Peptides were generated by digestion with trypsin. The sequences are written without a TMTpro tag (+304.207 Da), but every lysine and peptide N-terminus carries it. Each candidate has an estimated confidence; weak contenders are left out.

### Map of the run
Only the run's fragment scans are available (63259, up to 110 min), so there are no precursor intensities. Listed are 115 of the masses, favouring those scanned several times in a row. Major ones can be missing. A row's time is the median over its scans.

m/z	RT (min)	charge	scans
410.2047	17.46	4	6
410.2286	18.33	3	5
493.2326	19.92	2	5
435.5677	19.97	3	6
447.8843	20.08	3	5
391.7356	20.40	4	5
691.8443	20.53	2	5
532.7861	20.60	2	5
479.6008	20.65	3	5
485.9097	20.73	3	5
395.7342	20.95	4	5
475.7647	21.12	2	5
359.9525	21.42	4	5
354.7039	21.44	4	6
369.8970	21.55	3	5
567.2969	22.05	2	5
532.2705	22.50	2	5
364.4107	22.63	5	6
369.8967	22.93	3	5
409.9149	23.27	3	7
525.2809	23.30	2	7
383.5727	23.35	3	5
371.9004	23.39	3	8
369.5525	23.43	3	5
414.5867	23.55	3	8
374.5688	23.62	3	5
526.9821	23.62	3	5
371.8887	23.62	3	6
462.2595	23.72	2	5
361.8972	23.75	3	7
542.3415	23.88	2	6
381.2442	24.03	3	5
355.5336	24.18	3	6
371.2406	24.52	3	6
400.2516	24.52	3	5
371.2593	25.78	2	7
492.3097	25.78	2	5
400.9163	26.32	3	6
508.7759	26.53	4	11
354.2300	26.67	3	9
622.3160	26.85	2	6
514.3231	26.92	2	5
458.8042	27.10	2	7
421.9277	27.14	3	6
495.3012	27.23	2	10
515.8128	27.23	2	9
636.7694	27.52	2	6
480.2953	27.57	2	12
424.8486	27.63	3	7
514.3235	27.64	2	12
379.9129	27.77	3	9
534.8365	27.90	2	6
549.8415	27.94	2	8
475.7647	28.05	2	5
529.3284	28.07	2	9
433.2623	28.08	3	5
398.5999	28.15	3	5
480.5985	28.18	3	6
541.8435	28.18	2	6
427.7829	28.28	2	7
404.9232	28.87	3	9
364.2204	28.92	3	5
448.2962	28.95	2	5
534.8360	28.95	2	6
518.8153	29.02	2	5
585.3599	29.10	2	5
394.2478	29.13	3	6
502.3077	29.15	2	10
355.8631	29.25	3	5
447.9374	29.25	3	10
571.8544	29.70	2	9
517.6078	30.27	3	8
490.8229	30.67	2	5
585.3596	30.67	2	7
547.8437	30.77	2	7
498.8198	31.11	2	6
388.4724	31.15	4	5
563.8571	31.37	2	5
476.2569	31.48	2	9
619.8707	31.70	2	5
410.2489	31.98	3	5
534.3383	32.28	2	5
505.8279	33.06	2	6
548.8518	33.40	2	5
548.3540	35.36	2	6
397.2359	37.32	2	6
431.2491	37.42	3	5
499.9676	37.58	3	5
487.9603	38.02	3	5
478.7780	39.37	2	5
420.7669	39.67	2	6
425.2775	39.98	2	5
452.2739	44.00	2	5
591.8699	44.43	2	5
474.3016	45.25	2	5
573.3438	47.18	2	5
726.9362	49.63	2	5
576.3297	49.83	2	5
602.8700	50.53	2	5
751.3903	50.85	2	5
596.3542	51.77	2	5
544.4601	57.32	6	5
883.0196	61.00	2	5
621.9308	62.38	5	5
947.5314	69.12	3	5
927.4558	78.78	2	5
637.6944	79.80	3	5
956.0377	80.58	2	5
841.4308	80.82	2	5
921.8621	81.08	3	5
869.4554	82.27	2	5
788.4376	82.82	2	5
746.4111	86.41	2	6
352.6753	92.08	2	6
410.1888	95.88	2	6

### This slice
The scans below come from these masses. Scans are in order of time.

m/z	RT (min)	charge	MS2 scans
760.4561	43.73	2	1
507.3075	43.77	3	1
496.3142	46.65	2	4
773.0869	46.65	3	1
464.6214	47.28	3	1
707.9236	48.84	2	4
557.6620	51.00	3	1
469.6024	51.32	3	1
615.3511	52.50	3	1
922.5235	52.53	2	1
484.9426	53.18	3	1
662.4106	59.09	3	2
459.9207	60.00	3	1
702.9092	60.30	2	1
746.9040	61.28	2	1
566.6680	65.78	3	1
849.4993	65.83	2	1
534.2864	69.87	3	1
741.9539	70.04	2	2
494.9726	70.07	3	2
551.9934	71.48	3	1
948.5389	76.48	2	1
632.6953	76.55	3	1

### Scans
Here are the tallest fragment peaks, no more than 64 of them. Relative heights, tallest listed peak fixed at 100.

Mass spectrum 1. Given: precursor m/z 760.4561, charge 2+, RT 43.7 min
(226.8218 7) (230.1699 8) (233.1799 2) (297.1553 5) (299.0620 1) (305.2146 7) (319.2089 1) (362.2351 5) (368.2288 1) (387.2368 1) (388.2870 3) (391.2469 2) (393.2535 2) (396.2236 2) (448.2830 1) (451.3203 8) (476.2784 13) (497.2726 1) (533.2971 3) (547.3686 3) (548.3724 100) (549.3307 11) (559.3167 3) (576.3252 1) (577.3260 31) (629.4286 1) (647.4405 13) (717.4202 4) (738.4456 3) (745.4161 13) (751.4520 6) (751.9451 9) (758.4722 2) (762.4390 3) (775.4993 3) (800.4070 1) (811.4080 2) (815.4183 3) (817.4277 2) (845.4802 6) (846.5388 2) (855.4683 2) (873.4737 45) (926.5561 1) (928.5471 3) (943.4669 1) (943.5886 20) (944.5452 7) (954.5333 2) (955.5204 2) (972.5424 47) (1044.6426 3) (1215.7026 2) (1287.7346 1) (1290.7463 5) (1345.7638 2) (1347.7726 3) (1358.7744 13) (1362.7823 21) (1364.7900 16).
Interpretation: GNTPAQVPK (0.99)
Interpreted peaks: 297.1553: int(PAQ), 305.2146: cleaved tag, 362.2351: b1, 396.2236: int(PAQV), 448.2830: a2, 451.3203: y1, 476.2784: b2, 548.3724: y2, 549.3307: a3, 559.3167: b3-H2O, 577.3260: b3, 629.4286: y3-H2O, 647.4405: y3, 717.4202: a5, 745.4161: b5, 751.4520: precursor-H2O^2, 751.9451: precursor-NH3^2, 758.4722: y4-NH3, 775.4993: y4, 845.4802: a6, 846.5388: y5, 855.4683: b6-H2O, 873.4737: b6, 926.5561: y6-NH3, 943.5886: y6, 944.5452: a7, 954.5333: b7-H2O, 955.5204: b7-NH3, 972.5424: b7, 1044.6426: y7

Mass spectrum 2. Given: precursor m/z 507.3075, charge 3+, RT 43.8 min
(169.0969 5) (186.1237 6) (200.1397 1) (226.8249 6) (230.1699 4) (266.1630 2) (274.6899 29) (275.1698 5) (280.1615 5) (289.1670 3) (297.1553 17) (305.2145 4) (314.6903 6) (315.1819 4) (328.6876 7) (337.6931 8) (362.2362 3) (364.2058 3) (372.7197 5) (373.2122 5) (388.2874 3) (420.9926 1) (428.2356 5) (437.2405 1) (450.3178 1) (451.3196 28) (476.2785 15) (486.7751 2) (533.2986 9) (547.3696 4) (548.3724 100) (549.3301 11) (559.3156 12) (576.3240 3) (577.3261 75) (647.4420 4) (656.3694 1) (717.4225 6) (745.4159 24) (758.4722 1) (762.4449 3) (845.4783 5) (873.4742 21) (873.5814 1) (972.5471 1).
The same neutral mass as scan 1, at another charge and at about the same time. Shared peaks include that scan's b2, b3, b5, b6, b7, y1, y2 and y3.
Interpretation: GNTPAQVPK (0.99)
Interpreted peaks: 169.0969: int(PA), 274.6899: y2^2, 297.1553: int(PAQ), 305.2145: cleaved tag, 362.2362: b1, 451.3196: y1, 476.2785: b2, 548.3724: y2, 549.3301: a3, 559.3156: b3-H2O, 577.3261: b3, 647.4420: y3, 656.3694: b4-H2O, 717.4225: a5, 745.4159: b5, 758.4722: y4-NH3, 845.4783: a6, 873.4742: b6, 972.5471: b7

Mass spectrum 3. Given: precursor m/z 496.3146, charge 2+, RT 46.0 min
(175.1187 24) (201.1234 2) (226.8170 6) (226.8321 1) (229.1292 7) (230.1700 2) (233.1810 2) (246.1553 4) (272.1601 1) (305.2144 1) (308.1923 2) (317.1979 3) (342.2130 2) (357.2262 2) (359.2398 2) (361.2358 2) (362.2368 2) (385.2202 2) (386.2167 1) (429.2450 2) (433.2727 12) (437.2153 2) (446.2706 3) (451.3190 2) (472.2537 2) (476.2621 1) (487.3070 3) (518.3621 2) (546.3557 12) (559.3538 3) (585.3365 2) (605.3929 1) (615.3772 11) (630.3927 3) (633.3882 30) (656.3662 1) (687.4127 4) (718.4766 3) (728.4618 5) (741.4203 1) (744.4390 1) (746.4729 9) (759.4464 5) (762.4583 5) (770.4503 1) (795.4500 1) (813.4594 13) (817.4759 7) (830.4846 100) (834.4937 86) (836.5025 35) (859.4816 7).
Interpretation: GAISIAR (0.99)
Interpreted peaks: 175.1187: y1, 229.1292: y2-NH3, 246.1553: y2, 272.1601: int(AIS), 305.2144: cleaved tag, 342.2130: y3-NH3, 359.2398: y3, 362.2368: b1, 429.2450: y4-NH3, 433.2727: b2, 446.2706: y4, 487.3070: precursor-H2O^2, 518.3621: a3, 546.3557: b3, 559.3538: y5, 605.3929: a4, 615.3772: b4-H2O, 630.3927: y6, 633.3882: b4, 718.4766: a5, 728.4618: b5-H2O, 746.4729: b5

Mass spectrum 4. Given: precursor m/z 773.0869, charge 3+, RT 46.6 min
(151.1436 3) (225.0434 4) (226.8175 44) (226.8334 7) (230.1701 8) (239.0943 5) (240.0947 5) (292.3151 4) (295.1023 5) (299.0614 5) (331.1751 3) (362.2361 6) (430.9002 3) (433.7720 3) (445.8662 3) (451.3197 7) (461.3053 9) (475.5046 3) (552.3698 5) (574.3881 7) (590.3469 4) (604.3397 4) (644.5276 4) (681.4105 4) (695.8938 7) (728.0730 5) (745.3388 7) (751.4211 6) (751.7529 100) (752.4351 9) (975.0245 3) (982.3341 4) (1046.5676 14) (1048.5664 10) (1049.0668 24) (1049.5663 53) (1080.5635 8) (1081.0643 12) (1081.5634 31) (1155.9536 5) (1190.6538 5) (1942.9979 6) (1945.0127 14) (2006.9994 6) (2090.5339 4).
Interpretation: GVIYQGREPNM[Oxidation]AETK (0.90)
Interpreted peaks: 362.2361: b1, 451.3197: y1, 461.3053: b2, 552.3698: y2, 574.3881: b3, 604.3397: b8^2, 681.4105: y3, 751.7529: precursor-CH4SO^3, 1190.6538: b8-NH3

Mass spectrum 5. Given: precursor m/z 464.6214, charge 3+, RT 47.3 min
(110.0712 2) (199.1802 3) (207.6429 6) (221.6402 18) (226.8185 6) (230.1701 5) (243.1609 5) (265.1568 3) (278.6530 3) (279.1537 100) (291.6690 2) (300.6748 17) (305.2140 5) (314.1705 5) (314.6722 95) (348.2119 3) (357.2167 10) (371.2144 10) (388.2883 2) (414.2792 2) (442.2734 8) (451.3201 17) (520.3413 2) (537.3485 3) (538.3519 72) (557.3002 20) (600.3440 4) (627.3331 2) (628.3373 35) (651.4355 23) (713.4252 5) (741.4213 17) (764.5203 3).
Interpretation: HDALISK (0.98)
Interpreted peaks: 110.0712: immonium H, 221.6402: b1^2, 279.1537: b2^2, 305.2140: cleaved tag, 314.6722: b3^2, 371.2144: b4^2, 414.2792: a1, 442.2734: b1, 451.3201: y1, 520.3413: y2-H2O, 538.3519: y2, 557.3002: b2, 600.3440: a3, 628.3373: b3, 651.4355: y3, 713.4252: a4, 741.4213: b4, 764.5203: y4

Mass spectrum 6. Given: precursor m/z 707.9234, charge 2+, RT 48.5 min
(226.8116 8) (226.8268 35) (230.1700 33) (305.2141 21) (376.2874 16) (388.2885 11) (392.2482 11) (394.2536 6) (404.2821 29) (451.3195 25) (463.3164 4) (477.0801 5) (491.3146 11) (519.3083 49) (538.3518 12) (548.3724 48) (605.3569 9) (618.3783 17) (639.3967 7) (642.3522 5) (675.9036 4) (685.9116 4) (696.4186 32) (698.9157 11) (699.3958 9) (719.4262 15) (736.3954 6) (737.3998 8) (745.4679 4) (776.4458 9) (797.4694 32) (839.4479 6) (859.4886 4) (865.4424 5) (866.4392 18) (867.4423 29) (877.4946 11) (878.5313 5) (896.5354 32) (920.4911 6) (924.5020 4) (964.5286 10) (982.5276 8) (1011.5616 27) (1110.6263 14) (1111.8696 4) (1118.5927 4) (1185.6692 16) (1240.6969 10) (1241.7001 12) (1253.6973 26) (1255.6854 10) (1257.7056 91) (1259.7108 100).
Interpretation: VDVTGTSK (0.99)
Interpreted peaks: 305.2141: cleaved tag, 376.2874: a1, 404.2821: b1, 451.3195: y1, 491.3146: a2, 519.3083: b2, 538.3518: y2, 618.3783: b3, 639.3967: y3, 696.4186: y4, 698.9157: precursor-H2O^2, 719.4262: b4, 776.4458: b5, 797.4694: y5, 859.4886: b6-H2O, 877.4946: b6, 878.5313: y6-H2O, 896.5354: y6, 964.5286: b7, 1011.5616: y7

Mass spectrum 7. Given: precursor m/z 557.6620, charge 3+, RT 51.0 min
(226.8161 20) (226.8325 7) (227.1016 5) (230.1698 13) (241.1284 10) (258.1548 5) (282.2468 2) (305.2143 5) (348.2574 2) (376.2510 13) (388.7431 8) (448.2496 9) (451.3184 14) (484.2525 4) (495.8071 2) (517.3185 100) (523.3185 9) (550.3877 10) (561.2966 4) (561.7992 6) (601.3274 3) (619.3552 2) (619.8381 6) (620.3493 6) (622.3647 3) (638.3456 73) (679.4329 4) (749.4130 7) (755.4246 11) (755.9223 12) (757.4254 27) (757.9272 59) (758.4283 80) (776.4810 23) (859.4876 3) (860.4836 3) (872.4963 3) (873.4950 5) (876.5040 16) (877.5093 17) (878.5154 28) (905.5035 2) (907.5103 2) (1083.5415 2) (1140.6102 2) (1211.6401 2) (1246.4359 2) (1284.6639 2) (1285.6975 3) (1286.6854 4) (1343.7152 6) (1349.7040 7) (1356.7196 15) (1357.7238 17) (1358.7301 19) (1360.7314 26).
Interpretation: AFDTRPEVK (0.99)
Interpreted peaks: 305.2143: cleaved tag, 348.2574: a1, 376.2510: b1, 388.7431: y4^2, 448.2496: b5^2, 451.3184: y1, 484.2525: int(TRPE), 517.3185: y6^2, 523.3185: b2, 550.3877: y2, 561.2966: b7^2, 638.3456: b3, 679.4329: y3, 776.4810: y4

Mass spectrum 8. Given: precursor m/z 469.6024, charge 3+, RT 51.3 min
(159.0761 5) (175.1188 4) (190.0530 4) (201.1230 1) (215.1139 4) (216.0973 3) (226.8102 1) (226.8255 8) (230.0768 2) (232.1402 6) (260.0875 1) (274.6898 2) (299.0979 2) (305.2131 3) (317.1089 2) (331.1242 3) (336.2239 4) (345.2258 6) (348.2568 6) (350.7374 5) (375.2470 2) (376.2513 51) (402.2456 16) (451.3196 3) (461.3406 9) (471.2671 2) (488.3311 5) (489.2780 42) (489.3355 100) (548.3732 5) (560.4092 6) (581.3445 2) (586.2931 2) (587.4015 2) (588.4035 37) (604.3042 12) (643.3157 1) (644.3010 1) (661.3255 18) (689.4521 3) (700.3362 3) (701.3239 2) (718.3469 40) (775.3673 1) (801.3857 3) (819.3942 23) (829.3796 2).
Interpretation: ALVTGGDSGIGR (0.99)
Interpreted peaks: 159.0761: int(TG), 175.1188: y1, 201.1230: int(VT), 215.1139: y2-NH3, 216.0973: int(TGG), 230.0768: int(GGD), 232.1402: y2, 260.0875: int(GDS), 305.2131: cleaved tag, 317.1089: int(GGDS), 331.1242: int(TGGD), 345.2258: y3, 348.2568: a1, 376.2513: b1, 402.2456: y4, 461.3406: a2, 471.2671: y5-H2O, 489.2780: y5, 489.3355: b2, 560.4092: a3, 586.2931: y6-H2O, 588.4035: b3, 604.3042: y6, 643.3157: y7-H2O, 644.3010: y7-NH3, 661.3255: y7, 689.4521: b4, 700.3362: y8-H2O, 701.3239: y8-NH3, 718.3469: y8, 801.3857: y9-H2O, 819.3942: y9

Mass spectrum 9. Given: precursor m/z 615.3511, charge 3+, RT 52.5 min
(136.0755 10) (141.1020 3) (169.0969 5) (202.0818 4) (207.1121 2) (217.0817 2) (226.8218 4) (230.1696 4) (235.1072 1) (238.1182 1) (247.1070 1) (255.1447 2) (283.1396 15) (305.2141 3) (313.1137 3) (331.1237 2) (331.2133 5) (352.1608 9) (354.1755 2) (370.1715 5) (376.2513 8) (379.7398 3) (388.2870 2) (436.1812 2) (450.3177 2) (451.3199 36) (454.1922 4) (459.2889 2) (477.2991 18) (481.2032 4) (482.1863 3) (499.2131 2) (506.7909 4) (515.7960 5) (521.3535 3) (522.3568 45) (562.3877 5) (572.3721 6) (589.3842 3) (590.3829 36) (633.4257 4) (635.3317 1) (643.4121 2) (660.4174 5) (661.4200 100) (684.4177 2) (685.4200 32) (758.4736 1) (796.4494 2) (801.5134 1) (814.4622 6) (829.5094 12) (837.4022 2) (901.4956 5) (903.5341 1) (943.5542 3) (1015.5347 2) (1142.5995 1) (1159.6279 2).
Interpretation: ATIAPANSEYAK (0.99)
Interpreted peaks: 136.0755: immonium Y, 141.1020: int(AP-CO), 169.0969: int(AP), 202.0818: int(NS), 207.1121: int(YA-CO), 217.0817: int(SE), 235.1072: int(YA), 283.1396: int(PAN), 305.2141: cleaved tag, 313.1137: int(NSE-H2O), 331.1237: int(NSE), 354.1755: int(APAN), 370.1715: int(PANS), 376.2513: b1, 451.3199: y1, 459.2889: b2-H2O, 477.2991: b2, 499.2131: int(PANSE), 522.3568: y2, 562.3877: a3, 572.3721: b3-H2O, 590.3829: b3, 633.4257: a4, 643.4121: b4-H2O, 661.4200: b4, 685.4200: y3, 758.4736: b5, 796.4494: y4-H2O, 801.5134: a6, 814.4622: y4, 829.5094: b6, 901.4956: y5, 943.5542: b7, 1015.5347: y6, 1142.5995: b9-NH3, 1159.6279: b9

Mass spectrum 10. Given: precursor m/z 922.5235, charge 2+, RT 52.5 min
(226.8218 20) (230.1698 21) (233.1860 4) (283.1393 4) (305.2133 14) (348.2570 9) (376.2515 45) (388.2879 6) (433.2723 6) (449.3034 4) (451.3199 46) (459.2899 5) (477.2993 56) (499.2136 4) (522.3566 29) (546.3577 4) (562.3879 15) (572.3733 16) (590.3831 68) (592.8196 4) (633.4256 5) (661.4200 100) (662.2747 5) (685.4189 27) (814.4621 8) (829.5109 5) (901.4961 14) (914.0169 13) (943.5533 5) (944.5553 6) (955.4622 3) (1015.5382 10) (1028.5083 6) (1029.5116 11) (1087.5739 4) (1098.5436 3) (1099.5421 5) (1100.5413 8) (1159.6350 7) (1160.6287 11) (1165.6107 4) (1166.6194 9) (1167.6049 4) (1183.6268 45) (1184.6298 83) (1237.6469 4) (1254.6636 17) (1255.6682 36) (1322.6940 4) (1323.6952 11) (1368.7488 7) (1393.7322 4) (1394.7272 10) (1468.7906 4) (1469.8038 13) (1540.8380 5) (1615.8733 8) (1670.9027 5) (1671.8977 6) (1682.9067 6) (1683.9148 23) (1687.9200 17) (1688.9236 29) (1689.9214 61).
Same neutral mass as scan 9, at another charge and at about the same time. The peaks in common include scan 9's b7, b9, y1, y2, y3, y4, y5 and y6.
Interpretation: ATIAPANSEYAK (0.99)
Interpreted peaks: 283.1393: int(PAN), 305.2133: cleaved tag, 348.2570: a1, 376.2515: b1, 449.3034: a2, 451.3199: y1, 459.2899: b2-H2O, 477.2993: b2, 499.2136: int(PANSE), 522.3566: y2, 562.3879: a3, 572.3733: b3-H2O, 590.3831: b3, 633.4256: a4, 661.4200: b4, 662.2747: int(PANSEY), 685.4189: y3, 814.4621: y4, 829.5109: b6, 901.4961: y5, 914.0169: precursor-NH3^2, 943.5533: b7, 944.5553: b7 isotope, 1015.5382: y6, 1159.6350: b9, 1165.6107: y8-H2O, 1183.6268: y8, 1237.6469: y9-NH3, 1254.6636: y9, 1322.6940: b10, 1393.7322: b11, 1468.7906: y11

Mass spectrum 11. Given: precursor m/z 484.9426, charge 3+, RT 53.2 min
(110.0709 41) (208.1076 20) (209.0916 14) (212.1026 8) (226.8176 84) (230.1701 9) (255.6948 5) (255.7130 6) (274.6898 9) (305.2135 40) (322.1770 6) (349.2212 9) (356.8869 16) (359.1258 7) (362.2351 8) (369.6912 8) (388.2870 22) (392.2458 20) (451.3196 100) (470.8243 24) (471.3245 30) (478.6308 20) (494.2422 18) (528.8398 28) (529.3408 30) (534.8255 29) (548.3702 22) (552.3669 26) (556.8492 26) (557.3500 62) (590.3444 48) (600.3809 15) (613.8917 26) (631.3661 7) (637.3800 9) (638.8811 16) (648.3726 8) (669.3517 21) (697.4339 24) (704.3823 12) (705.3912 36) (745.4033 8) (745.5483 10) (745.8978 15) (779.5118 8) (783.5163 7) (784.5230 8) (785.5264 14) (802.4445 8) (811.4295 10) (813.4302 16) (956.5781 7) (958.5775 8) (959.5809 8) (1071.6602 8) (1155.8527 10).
Interpretation: SYNSPAILQR (0.90)
Interpreted peaks: 305.2135: cleaved tag, 349.2212: y6^2, 392.2458: b1, 529.3408: y4, 600.3809: y5, 669.3517: b3, 697.4339: y6

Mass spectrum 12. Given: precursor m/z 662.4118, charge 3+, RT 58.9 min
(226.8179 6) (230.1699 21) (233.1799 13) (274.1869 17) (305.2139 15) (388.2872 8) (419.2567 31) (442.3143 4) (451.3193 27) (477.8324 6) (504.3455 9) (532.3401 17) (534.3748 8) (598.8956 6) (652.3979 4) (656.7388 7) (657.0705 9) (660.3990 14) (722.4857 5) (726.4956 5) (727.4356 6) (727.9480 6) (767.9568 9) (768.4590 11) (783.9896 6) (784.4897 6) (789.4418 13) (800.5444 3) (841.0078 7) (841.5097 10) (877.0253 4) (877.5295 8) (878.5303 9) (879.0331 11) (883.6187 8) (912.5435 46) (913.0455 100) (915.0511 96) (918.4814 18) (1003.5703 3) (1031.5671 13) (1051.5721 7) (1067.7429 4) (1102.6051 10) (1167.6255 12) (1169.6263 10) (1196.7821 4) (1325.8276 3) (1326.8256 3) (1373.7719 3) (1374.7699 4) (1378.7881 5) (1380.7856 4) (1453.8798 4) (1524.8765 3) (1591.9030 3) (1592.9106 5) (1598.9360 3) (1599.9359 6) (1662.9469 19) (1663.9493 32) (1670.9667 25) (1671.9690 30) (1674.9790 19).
Interpretation: NIQEELAKK (0.99)
Interpreted peaks: 305.2139: cleaved tag, 419.2567: b1, 442.3143: y2^2, 451.3193: y1, 477.8324: y3^2, 504.3455: a2, 532.3401: b2, 534.3748: y4^2, 598.8956: y5^2, 656.7388: precursor-NH3^3, 657.0705: precursor-NH3^3 isotope, 660.3990: b3, 767.9568: b8^2, 768.4590: b8^2 isotope, 783.9896: y8^2, 784.4897: y8^2 isotope, 789.4418: b4, 883.6187: y2, 918.4814: b5, 1003.5703: a6, 1031.5671: b6, 1067.7429: y4, 1102.6051: b7, 1196.7821: y5, 1325.8276: y6, 1326.8256: y6 isotope, 1453.8798: y7

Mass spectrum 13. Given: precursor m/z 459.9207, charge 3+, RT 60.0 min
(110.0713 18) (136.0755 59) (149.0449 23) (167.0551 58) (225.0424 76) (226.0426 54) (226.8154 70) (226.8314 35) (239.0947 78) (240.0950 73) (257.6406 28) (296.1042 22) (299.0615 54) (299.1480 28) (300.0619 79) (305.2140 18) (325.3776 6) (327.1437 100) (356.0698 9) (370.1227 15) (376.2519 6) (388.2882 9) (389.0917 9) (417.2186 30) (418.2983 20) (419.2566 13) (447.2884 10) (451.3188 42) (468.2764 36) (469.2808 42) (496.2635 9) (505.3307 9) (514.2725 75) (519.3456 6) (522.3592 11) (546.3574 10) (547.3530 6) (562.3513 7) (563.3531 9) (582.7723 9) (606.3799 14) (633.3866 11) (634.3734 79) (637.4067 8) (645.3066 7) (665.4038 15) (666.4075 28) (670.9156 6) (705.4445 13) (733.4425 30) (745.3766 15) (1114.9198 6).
Interpretation: LSEVMPGAGGR (0.99)
Interpreted peaks: 257.6406: y6^2, 305.2140: cleaved tag, 417.2186: y5, 418.2983: b1, 505.3307: b2, 514.2725: y6, 606.3799: a3, 634.3734: b3, 705.4445: a4, 733.4425: b4

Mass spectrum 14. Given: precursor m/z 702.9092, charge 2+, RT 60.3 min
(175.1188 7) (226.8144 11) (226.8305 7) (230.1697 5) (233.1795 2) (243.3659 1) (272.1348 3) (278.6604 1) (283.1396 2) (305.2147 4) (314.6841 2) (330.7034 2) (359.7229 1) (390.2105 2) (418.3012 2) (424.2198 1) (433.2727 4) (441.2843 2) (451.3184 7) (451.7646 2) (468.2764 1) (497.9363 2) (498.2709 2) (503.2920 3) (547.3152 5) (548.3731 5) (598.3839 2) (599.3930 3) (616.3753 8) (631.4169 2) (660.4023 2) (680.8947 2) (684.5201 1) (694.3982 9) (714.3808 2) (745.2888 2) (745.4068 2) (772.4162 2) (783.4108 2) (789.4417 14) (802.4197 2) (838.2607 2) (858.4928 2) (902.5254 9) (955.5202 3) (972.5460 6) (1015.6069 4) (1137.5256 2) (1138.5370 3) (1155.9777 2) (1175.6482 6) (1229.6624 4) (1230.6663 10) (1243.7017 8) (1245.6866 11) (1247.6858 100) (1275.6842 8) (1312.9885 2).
Interpretation: QNLELLTNR (0.99)
Interpreted peaks: 175.1188: y1, 272.1348: y2-NH3, 305.2147: cleaved tag, 390.2105: y3, 433.2727: b1, 503.2920: y4, 547.3152: b2, 616.3753: y5, 660.4023: b3, 694.3982: precursor-NH3^2, 772.4162: b4-NH3, 789.4417: b4, 858.4928: y7, 902.5254: b5, 955.5202: y8-NH3, 972.5460: y8, 1015.6069: b6

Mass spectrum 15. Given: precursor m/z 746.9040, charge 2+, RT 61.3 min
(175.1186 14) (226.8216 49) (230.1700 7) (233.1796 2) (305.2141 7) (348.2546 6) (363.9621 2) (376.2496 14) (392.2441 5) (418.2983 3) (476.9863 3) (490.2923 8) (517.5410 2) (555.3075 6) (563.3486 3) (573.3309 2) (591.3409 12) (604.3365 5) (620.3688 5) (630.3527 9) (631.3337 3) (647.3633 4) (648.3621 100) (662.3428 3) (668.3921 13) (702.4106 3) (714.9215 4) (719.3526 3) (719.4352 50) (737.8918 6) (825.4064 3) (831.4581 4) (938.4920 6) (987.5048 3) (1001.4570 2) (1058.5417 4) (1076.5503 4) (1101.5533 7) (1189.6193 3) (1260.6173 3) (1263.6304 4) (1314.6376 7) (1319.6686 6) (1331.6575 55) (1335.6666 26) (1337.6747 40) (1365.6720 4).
Interpretation: SYLYSSALER (0.90)
Interpreted peaks: 175.1186: y1, 305.2141: cleaved tag, 392.2441: b1, 555.3075: b2, 662.3428: y6, 668.3921: b3, 737.8918: precursor-H2O^2, 825.4064: y7, 831.4581: b4, 938.4920: y8, 987.5048: b6-H2O, 1058.5417: b7-H2O, 1076.5503: b7, 1101.5533: y9

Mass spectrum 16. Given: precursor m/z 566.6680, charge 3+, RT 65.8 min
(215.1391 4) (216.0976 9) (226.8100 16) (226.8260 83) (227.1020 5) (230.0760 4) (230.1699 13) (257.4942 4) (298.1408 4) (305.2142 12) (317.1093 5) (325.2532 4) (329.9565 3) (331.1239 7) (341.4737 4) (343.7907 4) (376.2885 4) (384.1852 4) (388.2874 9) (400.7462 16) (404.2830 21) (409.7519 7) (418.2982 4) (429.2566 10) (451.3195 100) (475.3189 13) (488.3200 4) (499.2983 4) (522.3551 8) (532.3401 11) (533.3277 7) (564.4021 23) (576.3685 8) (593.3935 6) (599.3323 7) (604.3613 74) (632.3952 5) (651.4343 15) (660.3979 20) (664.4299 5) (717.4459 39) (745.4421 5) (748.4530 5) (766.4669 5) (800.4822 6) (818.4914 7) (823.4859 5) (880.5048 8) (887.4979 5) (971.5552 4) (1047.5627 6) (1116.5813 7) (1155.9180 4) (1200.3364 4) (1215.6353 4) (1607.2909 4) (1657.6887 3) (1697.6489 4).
Interpretation: VAELTGGDSLK (0.99)
Interpreted peaks: 215.1391: int(LT), 216.0976: int(TGG), 230.0760: int(GGD), 305.2142: cleaved tag, 317.1093: int(GGDS), 331.1239: int(TGGD), 376.2885: a1, 404.2830: b1, 451.3195: y1, 475.3189: b2, 564.4021: y2, 576.3685: a3, 604.3613: b3, 651.4343: y3, 717.4459: b4, 748.4530: y4-H2O, 766.4669: y4, 800.4822: b5-H2O, 818.4914: b5, 823.4859: y5, 880.5048: y6, 1047.5627: b8, 1116.5813: b9-H2O

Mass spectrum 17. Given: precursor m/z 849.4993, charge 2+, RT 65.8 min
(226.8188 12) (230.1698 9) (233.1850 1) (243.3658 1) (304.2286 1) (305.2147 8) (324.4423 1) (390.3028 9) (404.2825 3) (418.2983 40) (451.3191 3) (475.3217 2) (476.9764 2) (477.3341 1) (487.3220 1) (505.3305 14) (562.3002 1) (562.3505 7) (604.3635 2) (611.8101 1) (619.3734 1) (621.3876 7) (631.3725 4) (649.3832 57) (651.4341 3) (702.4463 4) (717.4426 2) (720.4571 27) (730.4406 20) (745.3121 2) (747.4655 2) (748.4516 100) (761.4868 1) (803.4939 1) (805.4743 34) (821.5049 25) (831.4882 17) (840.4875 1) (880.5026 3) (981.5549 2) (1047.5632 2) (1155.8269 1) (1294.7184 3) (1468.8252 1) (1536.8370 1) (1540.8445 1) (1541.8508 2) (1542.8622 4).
Same neutral mass as scan 16, at another charge and at about the same time. Recurring here: that scan's b1, b2, b3, b4, b8, y1, y3 and y6.
Interpretation: VAELTGGDSLK (0.99)
Interpreted peaks: 305.2147: cleaved tag, 404.2825: b1, 451.3191: y1, 475.3217: b2, 604.3635: b3, 651.4341: y3, 717.4426: b4, 748.4516: y4-H2O, 805.4743: y5-H2O, 840.4875: precursor-H2O^2, 880.5026: y6, 981.5549: y7, 1047.5632: b8, 1294.7184: y10

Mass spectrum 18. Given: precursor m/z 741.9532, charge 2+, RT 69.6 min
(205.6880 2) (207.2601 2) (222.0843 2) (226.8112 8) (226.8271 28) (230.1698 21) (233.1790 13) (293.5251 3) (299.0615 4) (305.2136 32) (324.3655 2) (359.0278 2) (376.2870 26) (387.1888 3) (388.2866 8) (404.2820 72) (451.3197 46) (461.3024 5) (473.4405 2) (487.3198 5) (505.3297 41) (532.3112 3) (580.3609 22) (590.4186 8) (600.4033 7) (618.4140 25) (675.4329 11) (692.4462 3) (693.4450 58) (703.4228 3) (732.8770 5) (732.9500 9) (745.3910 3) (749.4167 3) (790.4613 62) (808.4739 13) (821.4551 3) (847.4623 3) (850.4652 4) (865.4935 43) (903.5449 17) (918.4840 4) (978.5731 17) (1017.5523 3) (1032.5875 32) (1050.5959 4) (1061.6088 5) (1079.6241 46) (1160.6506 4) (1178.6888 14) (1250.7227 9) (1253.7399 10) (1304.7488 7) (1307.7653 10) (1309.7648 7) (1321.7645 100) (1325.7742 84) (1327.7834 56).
Interpretation: VTLGDLEK (0.99)
Interpreted peaks: 305.2136: cleaved tag, 376.2870: a1, 387.1888: int(TLGD), 404.2820: b1, 451.3197: y1, 487.3198: b2-H2O, 505.3297: b2, 580.3609: y2, 590.4186: a3, 600.4033: b3-H2O, 618.4140: b3, 675.4329: b4, 693.4450: y3, 732.9500: precursor-H2O^2, 790.4613: b5, 808.4739: y4, 865.4935: y5, 903.5449: b6, 978.5731: y6, 1032.5875: b7, 1061.6088: y7-H2O, 1079.6241: y7

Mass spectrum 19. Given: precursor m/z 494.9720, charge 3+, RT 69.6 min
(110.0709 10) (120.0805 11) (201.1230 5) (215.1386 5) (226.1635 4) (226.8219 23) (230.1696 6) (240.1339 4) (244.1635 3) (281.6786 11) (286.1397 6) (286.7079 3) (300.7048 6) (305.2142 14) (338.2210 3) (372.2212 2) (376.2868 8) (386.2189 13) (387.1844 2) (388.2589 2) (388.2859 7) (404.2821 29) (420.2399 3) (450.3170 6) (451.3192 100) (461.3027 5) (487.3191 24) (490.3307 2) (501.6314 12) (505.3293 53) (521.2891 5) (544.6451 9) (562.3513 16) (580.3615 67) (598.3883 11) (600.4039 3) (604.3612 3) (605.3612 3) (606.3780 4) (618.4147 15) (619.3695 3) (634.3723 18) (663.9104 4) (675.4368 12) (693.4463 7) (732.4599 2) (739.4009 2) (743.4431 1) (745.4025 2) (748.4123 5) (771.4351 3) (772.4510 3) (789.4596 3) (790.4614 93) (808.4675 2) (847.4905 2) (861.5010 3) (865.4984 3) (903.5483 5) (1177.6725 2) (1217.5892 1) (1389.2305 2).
Same neutral mass as scan 18, at another charge and at about the same time. Recurring here: that scan's b4, b5, b6, y1, y2, y3, y4 and y5.
Interpretation: VTLGDLEK (0.99)
Interpreted peaks: 215.1386: int(TL), 226.1635: y1^2, 281.6786: y2-H2O^2, 286.1397: int(LGD), 305.2142: cleaved tag, 338.2210: y3-H2O^2, 376.2868: a1, 387.1844: int(TLGD), 404.2821: b1, 451.3192: y1, 487.3191: b2-H2O, 505.3293: b2, 562.3513: y2-H2O, 580.3615: y2, 600.4039: b3-H2O, 618.4147: b3, 675.4368: b4, 693.4463: y3, 772.4510: b5-H2O, 790.4614: b5, 808.4675: y4, 847.4905: y5-H2O, 865.4984: y5, 903.5483: b6

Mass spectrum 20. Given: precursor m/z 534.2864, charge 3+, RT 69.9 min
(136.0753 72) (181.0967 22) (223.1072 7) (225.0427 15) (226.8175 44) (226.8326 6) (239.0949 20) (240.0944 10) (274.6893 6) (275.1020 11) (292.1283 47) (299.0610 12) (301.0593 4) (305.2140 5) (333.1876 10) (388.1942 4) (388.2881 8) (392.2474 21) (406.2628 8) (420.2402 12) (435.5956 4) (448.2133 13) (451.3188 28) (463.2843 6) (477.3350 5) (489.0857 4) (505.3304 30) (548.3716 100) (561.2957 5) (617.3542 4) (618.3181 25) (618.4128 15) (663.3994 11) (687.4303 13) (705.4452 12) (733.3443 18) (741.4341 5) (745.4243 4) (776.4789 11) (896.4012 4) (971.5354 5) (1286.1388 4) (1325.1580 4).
Interpretation: SLLSYDGLDASR (0.99)
Interpreted peaks: 136.0753: immonium Y, 305.2140: cleaved tag, 333.1876: y3, 392.2474: b1, 448.2133: y4, 477.3350: a2, 505.3304: b2, 561.2957: y5, 618.3181: y6, 618.4128: b3, 687.4303: b4-H2O, 705.4452: b4, 733.3443: y7, 896.4012: y8

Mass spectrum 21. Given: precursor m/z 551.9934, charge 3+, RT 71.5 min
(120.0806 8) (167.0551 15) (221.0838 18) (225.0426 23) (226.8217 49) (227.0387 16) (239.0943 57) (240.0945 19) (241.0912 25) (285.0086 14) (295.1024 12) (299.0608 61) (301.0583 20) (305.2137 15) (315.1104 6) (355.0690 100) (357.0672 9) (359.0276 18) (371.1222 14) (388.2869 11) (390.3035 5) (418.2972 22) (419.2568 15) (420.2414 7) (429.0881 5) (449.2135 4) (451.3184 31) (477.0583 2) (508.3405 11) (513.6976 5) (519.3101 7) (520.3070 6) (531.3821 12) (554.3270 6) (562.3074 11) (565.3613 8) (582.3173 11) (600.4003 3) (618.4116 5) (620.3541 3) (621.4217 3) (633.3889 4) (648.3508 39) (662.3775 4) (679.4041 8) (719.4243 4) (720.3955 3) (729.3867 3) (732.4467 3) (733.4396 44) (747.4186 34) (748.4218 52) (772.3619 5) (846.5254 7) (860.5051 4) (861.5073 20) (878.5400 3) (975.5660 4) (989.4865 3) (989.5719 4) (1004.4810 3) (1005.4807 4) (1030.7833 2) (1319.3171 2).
Interpretation: LISDLENNK (0.99)
Interpreted peaks: 305.2137: cleaved tag, 390.3035: a1, 418.2972: b1, 451.3184: y1, 531.3821: b2, 565.3613: y2, 600.4003: b3-H2O, 618.4116: b3, 662.3775: y3-NH3, 679.4041: y3, 733.4396: b4, 846.5254: b5, 975.5660: b6

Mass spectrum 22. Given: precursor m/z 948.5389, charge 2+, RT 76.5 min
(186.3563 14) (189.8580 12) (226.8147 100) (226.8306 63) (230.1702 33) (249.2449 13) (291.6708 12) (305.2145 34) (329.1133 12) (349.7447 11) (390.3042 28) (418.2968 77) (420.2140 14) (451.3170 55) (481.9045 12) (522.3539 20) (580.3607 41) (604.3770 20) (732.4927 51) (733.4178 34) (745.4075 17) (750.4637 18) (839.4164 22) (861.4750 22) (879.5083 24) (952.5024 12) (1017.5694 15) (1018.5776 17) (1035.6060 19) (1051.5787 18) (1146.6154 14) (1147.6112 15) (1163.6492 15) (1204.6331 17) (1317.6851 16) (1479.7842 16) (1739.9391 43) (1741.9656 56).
Interpretation: LWEQGVEGIEK (0.99)
Interpreted peaks: 305.2145: cleaved tag, 390.3042: a1, 418.2968: b1, 451.3170: y1, 580.3607: y2, 604.3770: b2, 733.4178: b3, 750.4637: y4, 861.4750: b4, 879.5083: y5, 1017.5694: b6, 1018.5776: y7-NH3, 1035.6060: y7, 1146.6154: b7, 1147.6112: b7 isotope, 1163.6492: y8

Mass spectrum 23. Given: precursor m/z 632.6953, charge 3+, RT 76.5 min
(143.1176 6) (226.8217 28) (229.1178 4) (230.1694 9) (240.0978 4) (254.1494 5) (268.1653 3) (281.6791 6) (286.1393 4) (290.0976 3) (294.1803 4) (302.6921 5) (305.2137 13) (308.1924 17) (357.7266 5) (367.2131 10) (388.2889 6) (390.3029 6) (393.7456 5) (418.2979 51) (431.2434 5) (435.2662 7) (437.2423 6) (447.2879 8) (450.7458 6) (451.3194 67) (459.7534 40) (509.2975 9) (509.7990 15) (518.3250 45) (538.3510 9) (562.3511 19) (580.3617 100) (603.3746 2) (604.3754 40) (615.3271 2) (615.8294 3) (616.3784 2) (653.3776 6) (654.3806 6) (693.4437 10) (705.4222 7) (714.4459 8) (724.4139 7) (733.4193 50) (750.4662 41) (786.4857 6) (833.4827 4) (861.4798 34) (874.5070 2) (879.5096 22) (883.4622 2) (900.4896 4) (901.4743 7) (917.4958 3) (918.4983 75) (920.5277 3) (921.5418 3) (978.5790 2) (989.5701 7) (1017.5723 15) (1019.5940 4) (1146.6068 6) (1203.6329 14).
The same neutral mass as scan 22, at another charge and at about the same time. The peaks in common include scan 22's b3, b4, b6, b7, y1, y2, y4 and y5.
Interpretation: LWEQGVEGIEK (0.99)
Interpreted peaks: 229.1178: int(VE), 281.6791: y2-H2O^2, 286.1393: int(GVE), 305.2137: cleaved tag, 390.3029: a1, 418.2979: b1, 451.3194: y1, 509.2975: y7-H2O^2, 562.3511: y2-H2O, 580.3617: y2, 604.3754: b2, 693.4437: y3, 705.4222: a3, 733.4193: b3, 750.4662: y4, 833.4827: a4, 861.4798: b4, 879.5096: y5, 900.4896: b5-H2O, 901.4743: b5-NH3, 918.4983: b5, 978.5790: y6, 989.5701: a6, 1017.5723: b6, 1146.6068: b7, 1203.6329: b8
Probably mixed in: AAAPVATASSDIFPPVADSK/4 at m/z 631.60, with 447.2879: b2, 518.3250: b3, 538.3510: y2, 653.3776: y3, 714.4459: b5, 724.4139: y4

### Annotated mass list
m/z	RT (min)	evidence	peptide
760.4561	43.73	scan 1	GNTPAQVPK
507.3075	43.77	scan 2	GNTPAQVPK
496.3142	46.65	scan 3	GAISIAR
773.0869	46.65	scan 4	GVIYQGREPNM[Oxidation]AETK
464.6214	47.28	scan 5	HDALISK
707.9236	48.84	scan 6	VDVTGTSK
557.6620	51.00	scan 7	AFDTRPEVK
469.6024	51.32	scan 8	ALVTGGDSGIGR
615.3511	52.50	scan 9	ATIAPANSEYAK
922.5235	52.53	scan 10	ATIAPANSEYAK
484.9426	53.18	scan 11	SYNSPAILQR
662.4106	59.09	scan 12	NIQEELAKK
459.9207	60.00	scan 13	LSEVMPGAGGR
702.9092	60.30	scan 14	QNLELLTNR
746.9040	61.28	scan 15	SYLYSSALER
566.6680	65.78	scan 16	VAELTGGDSLK
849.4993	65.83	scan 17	VAELTGGDSLK
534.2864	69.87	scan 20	SLLSYDGLDASR
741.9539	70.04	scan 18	VTLGDLEK
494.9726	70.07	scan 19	VTLGDLEK
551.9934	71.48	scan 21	LISDLENNK
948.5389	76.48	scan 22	LWEQGVEGIEK
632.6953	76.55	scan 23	LWEQGVEGIEK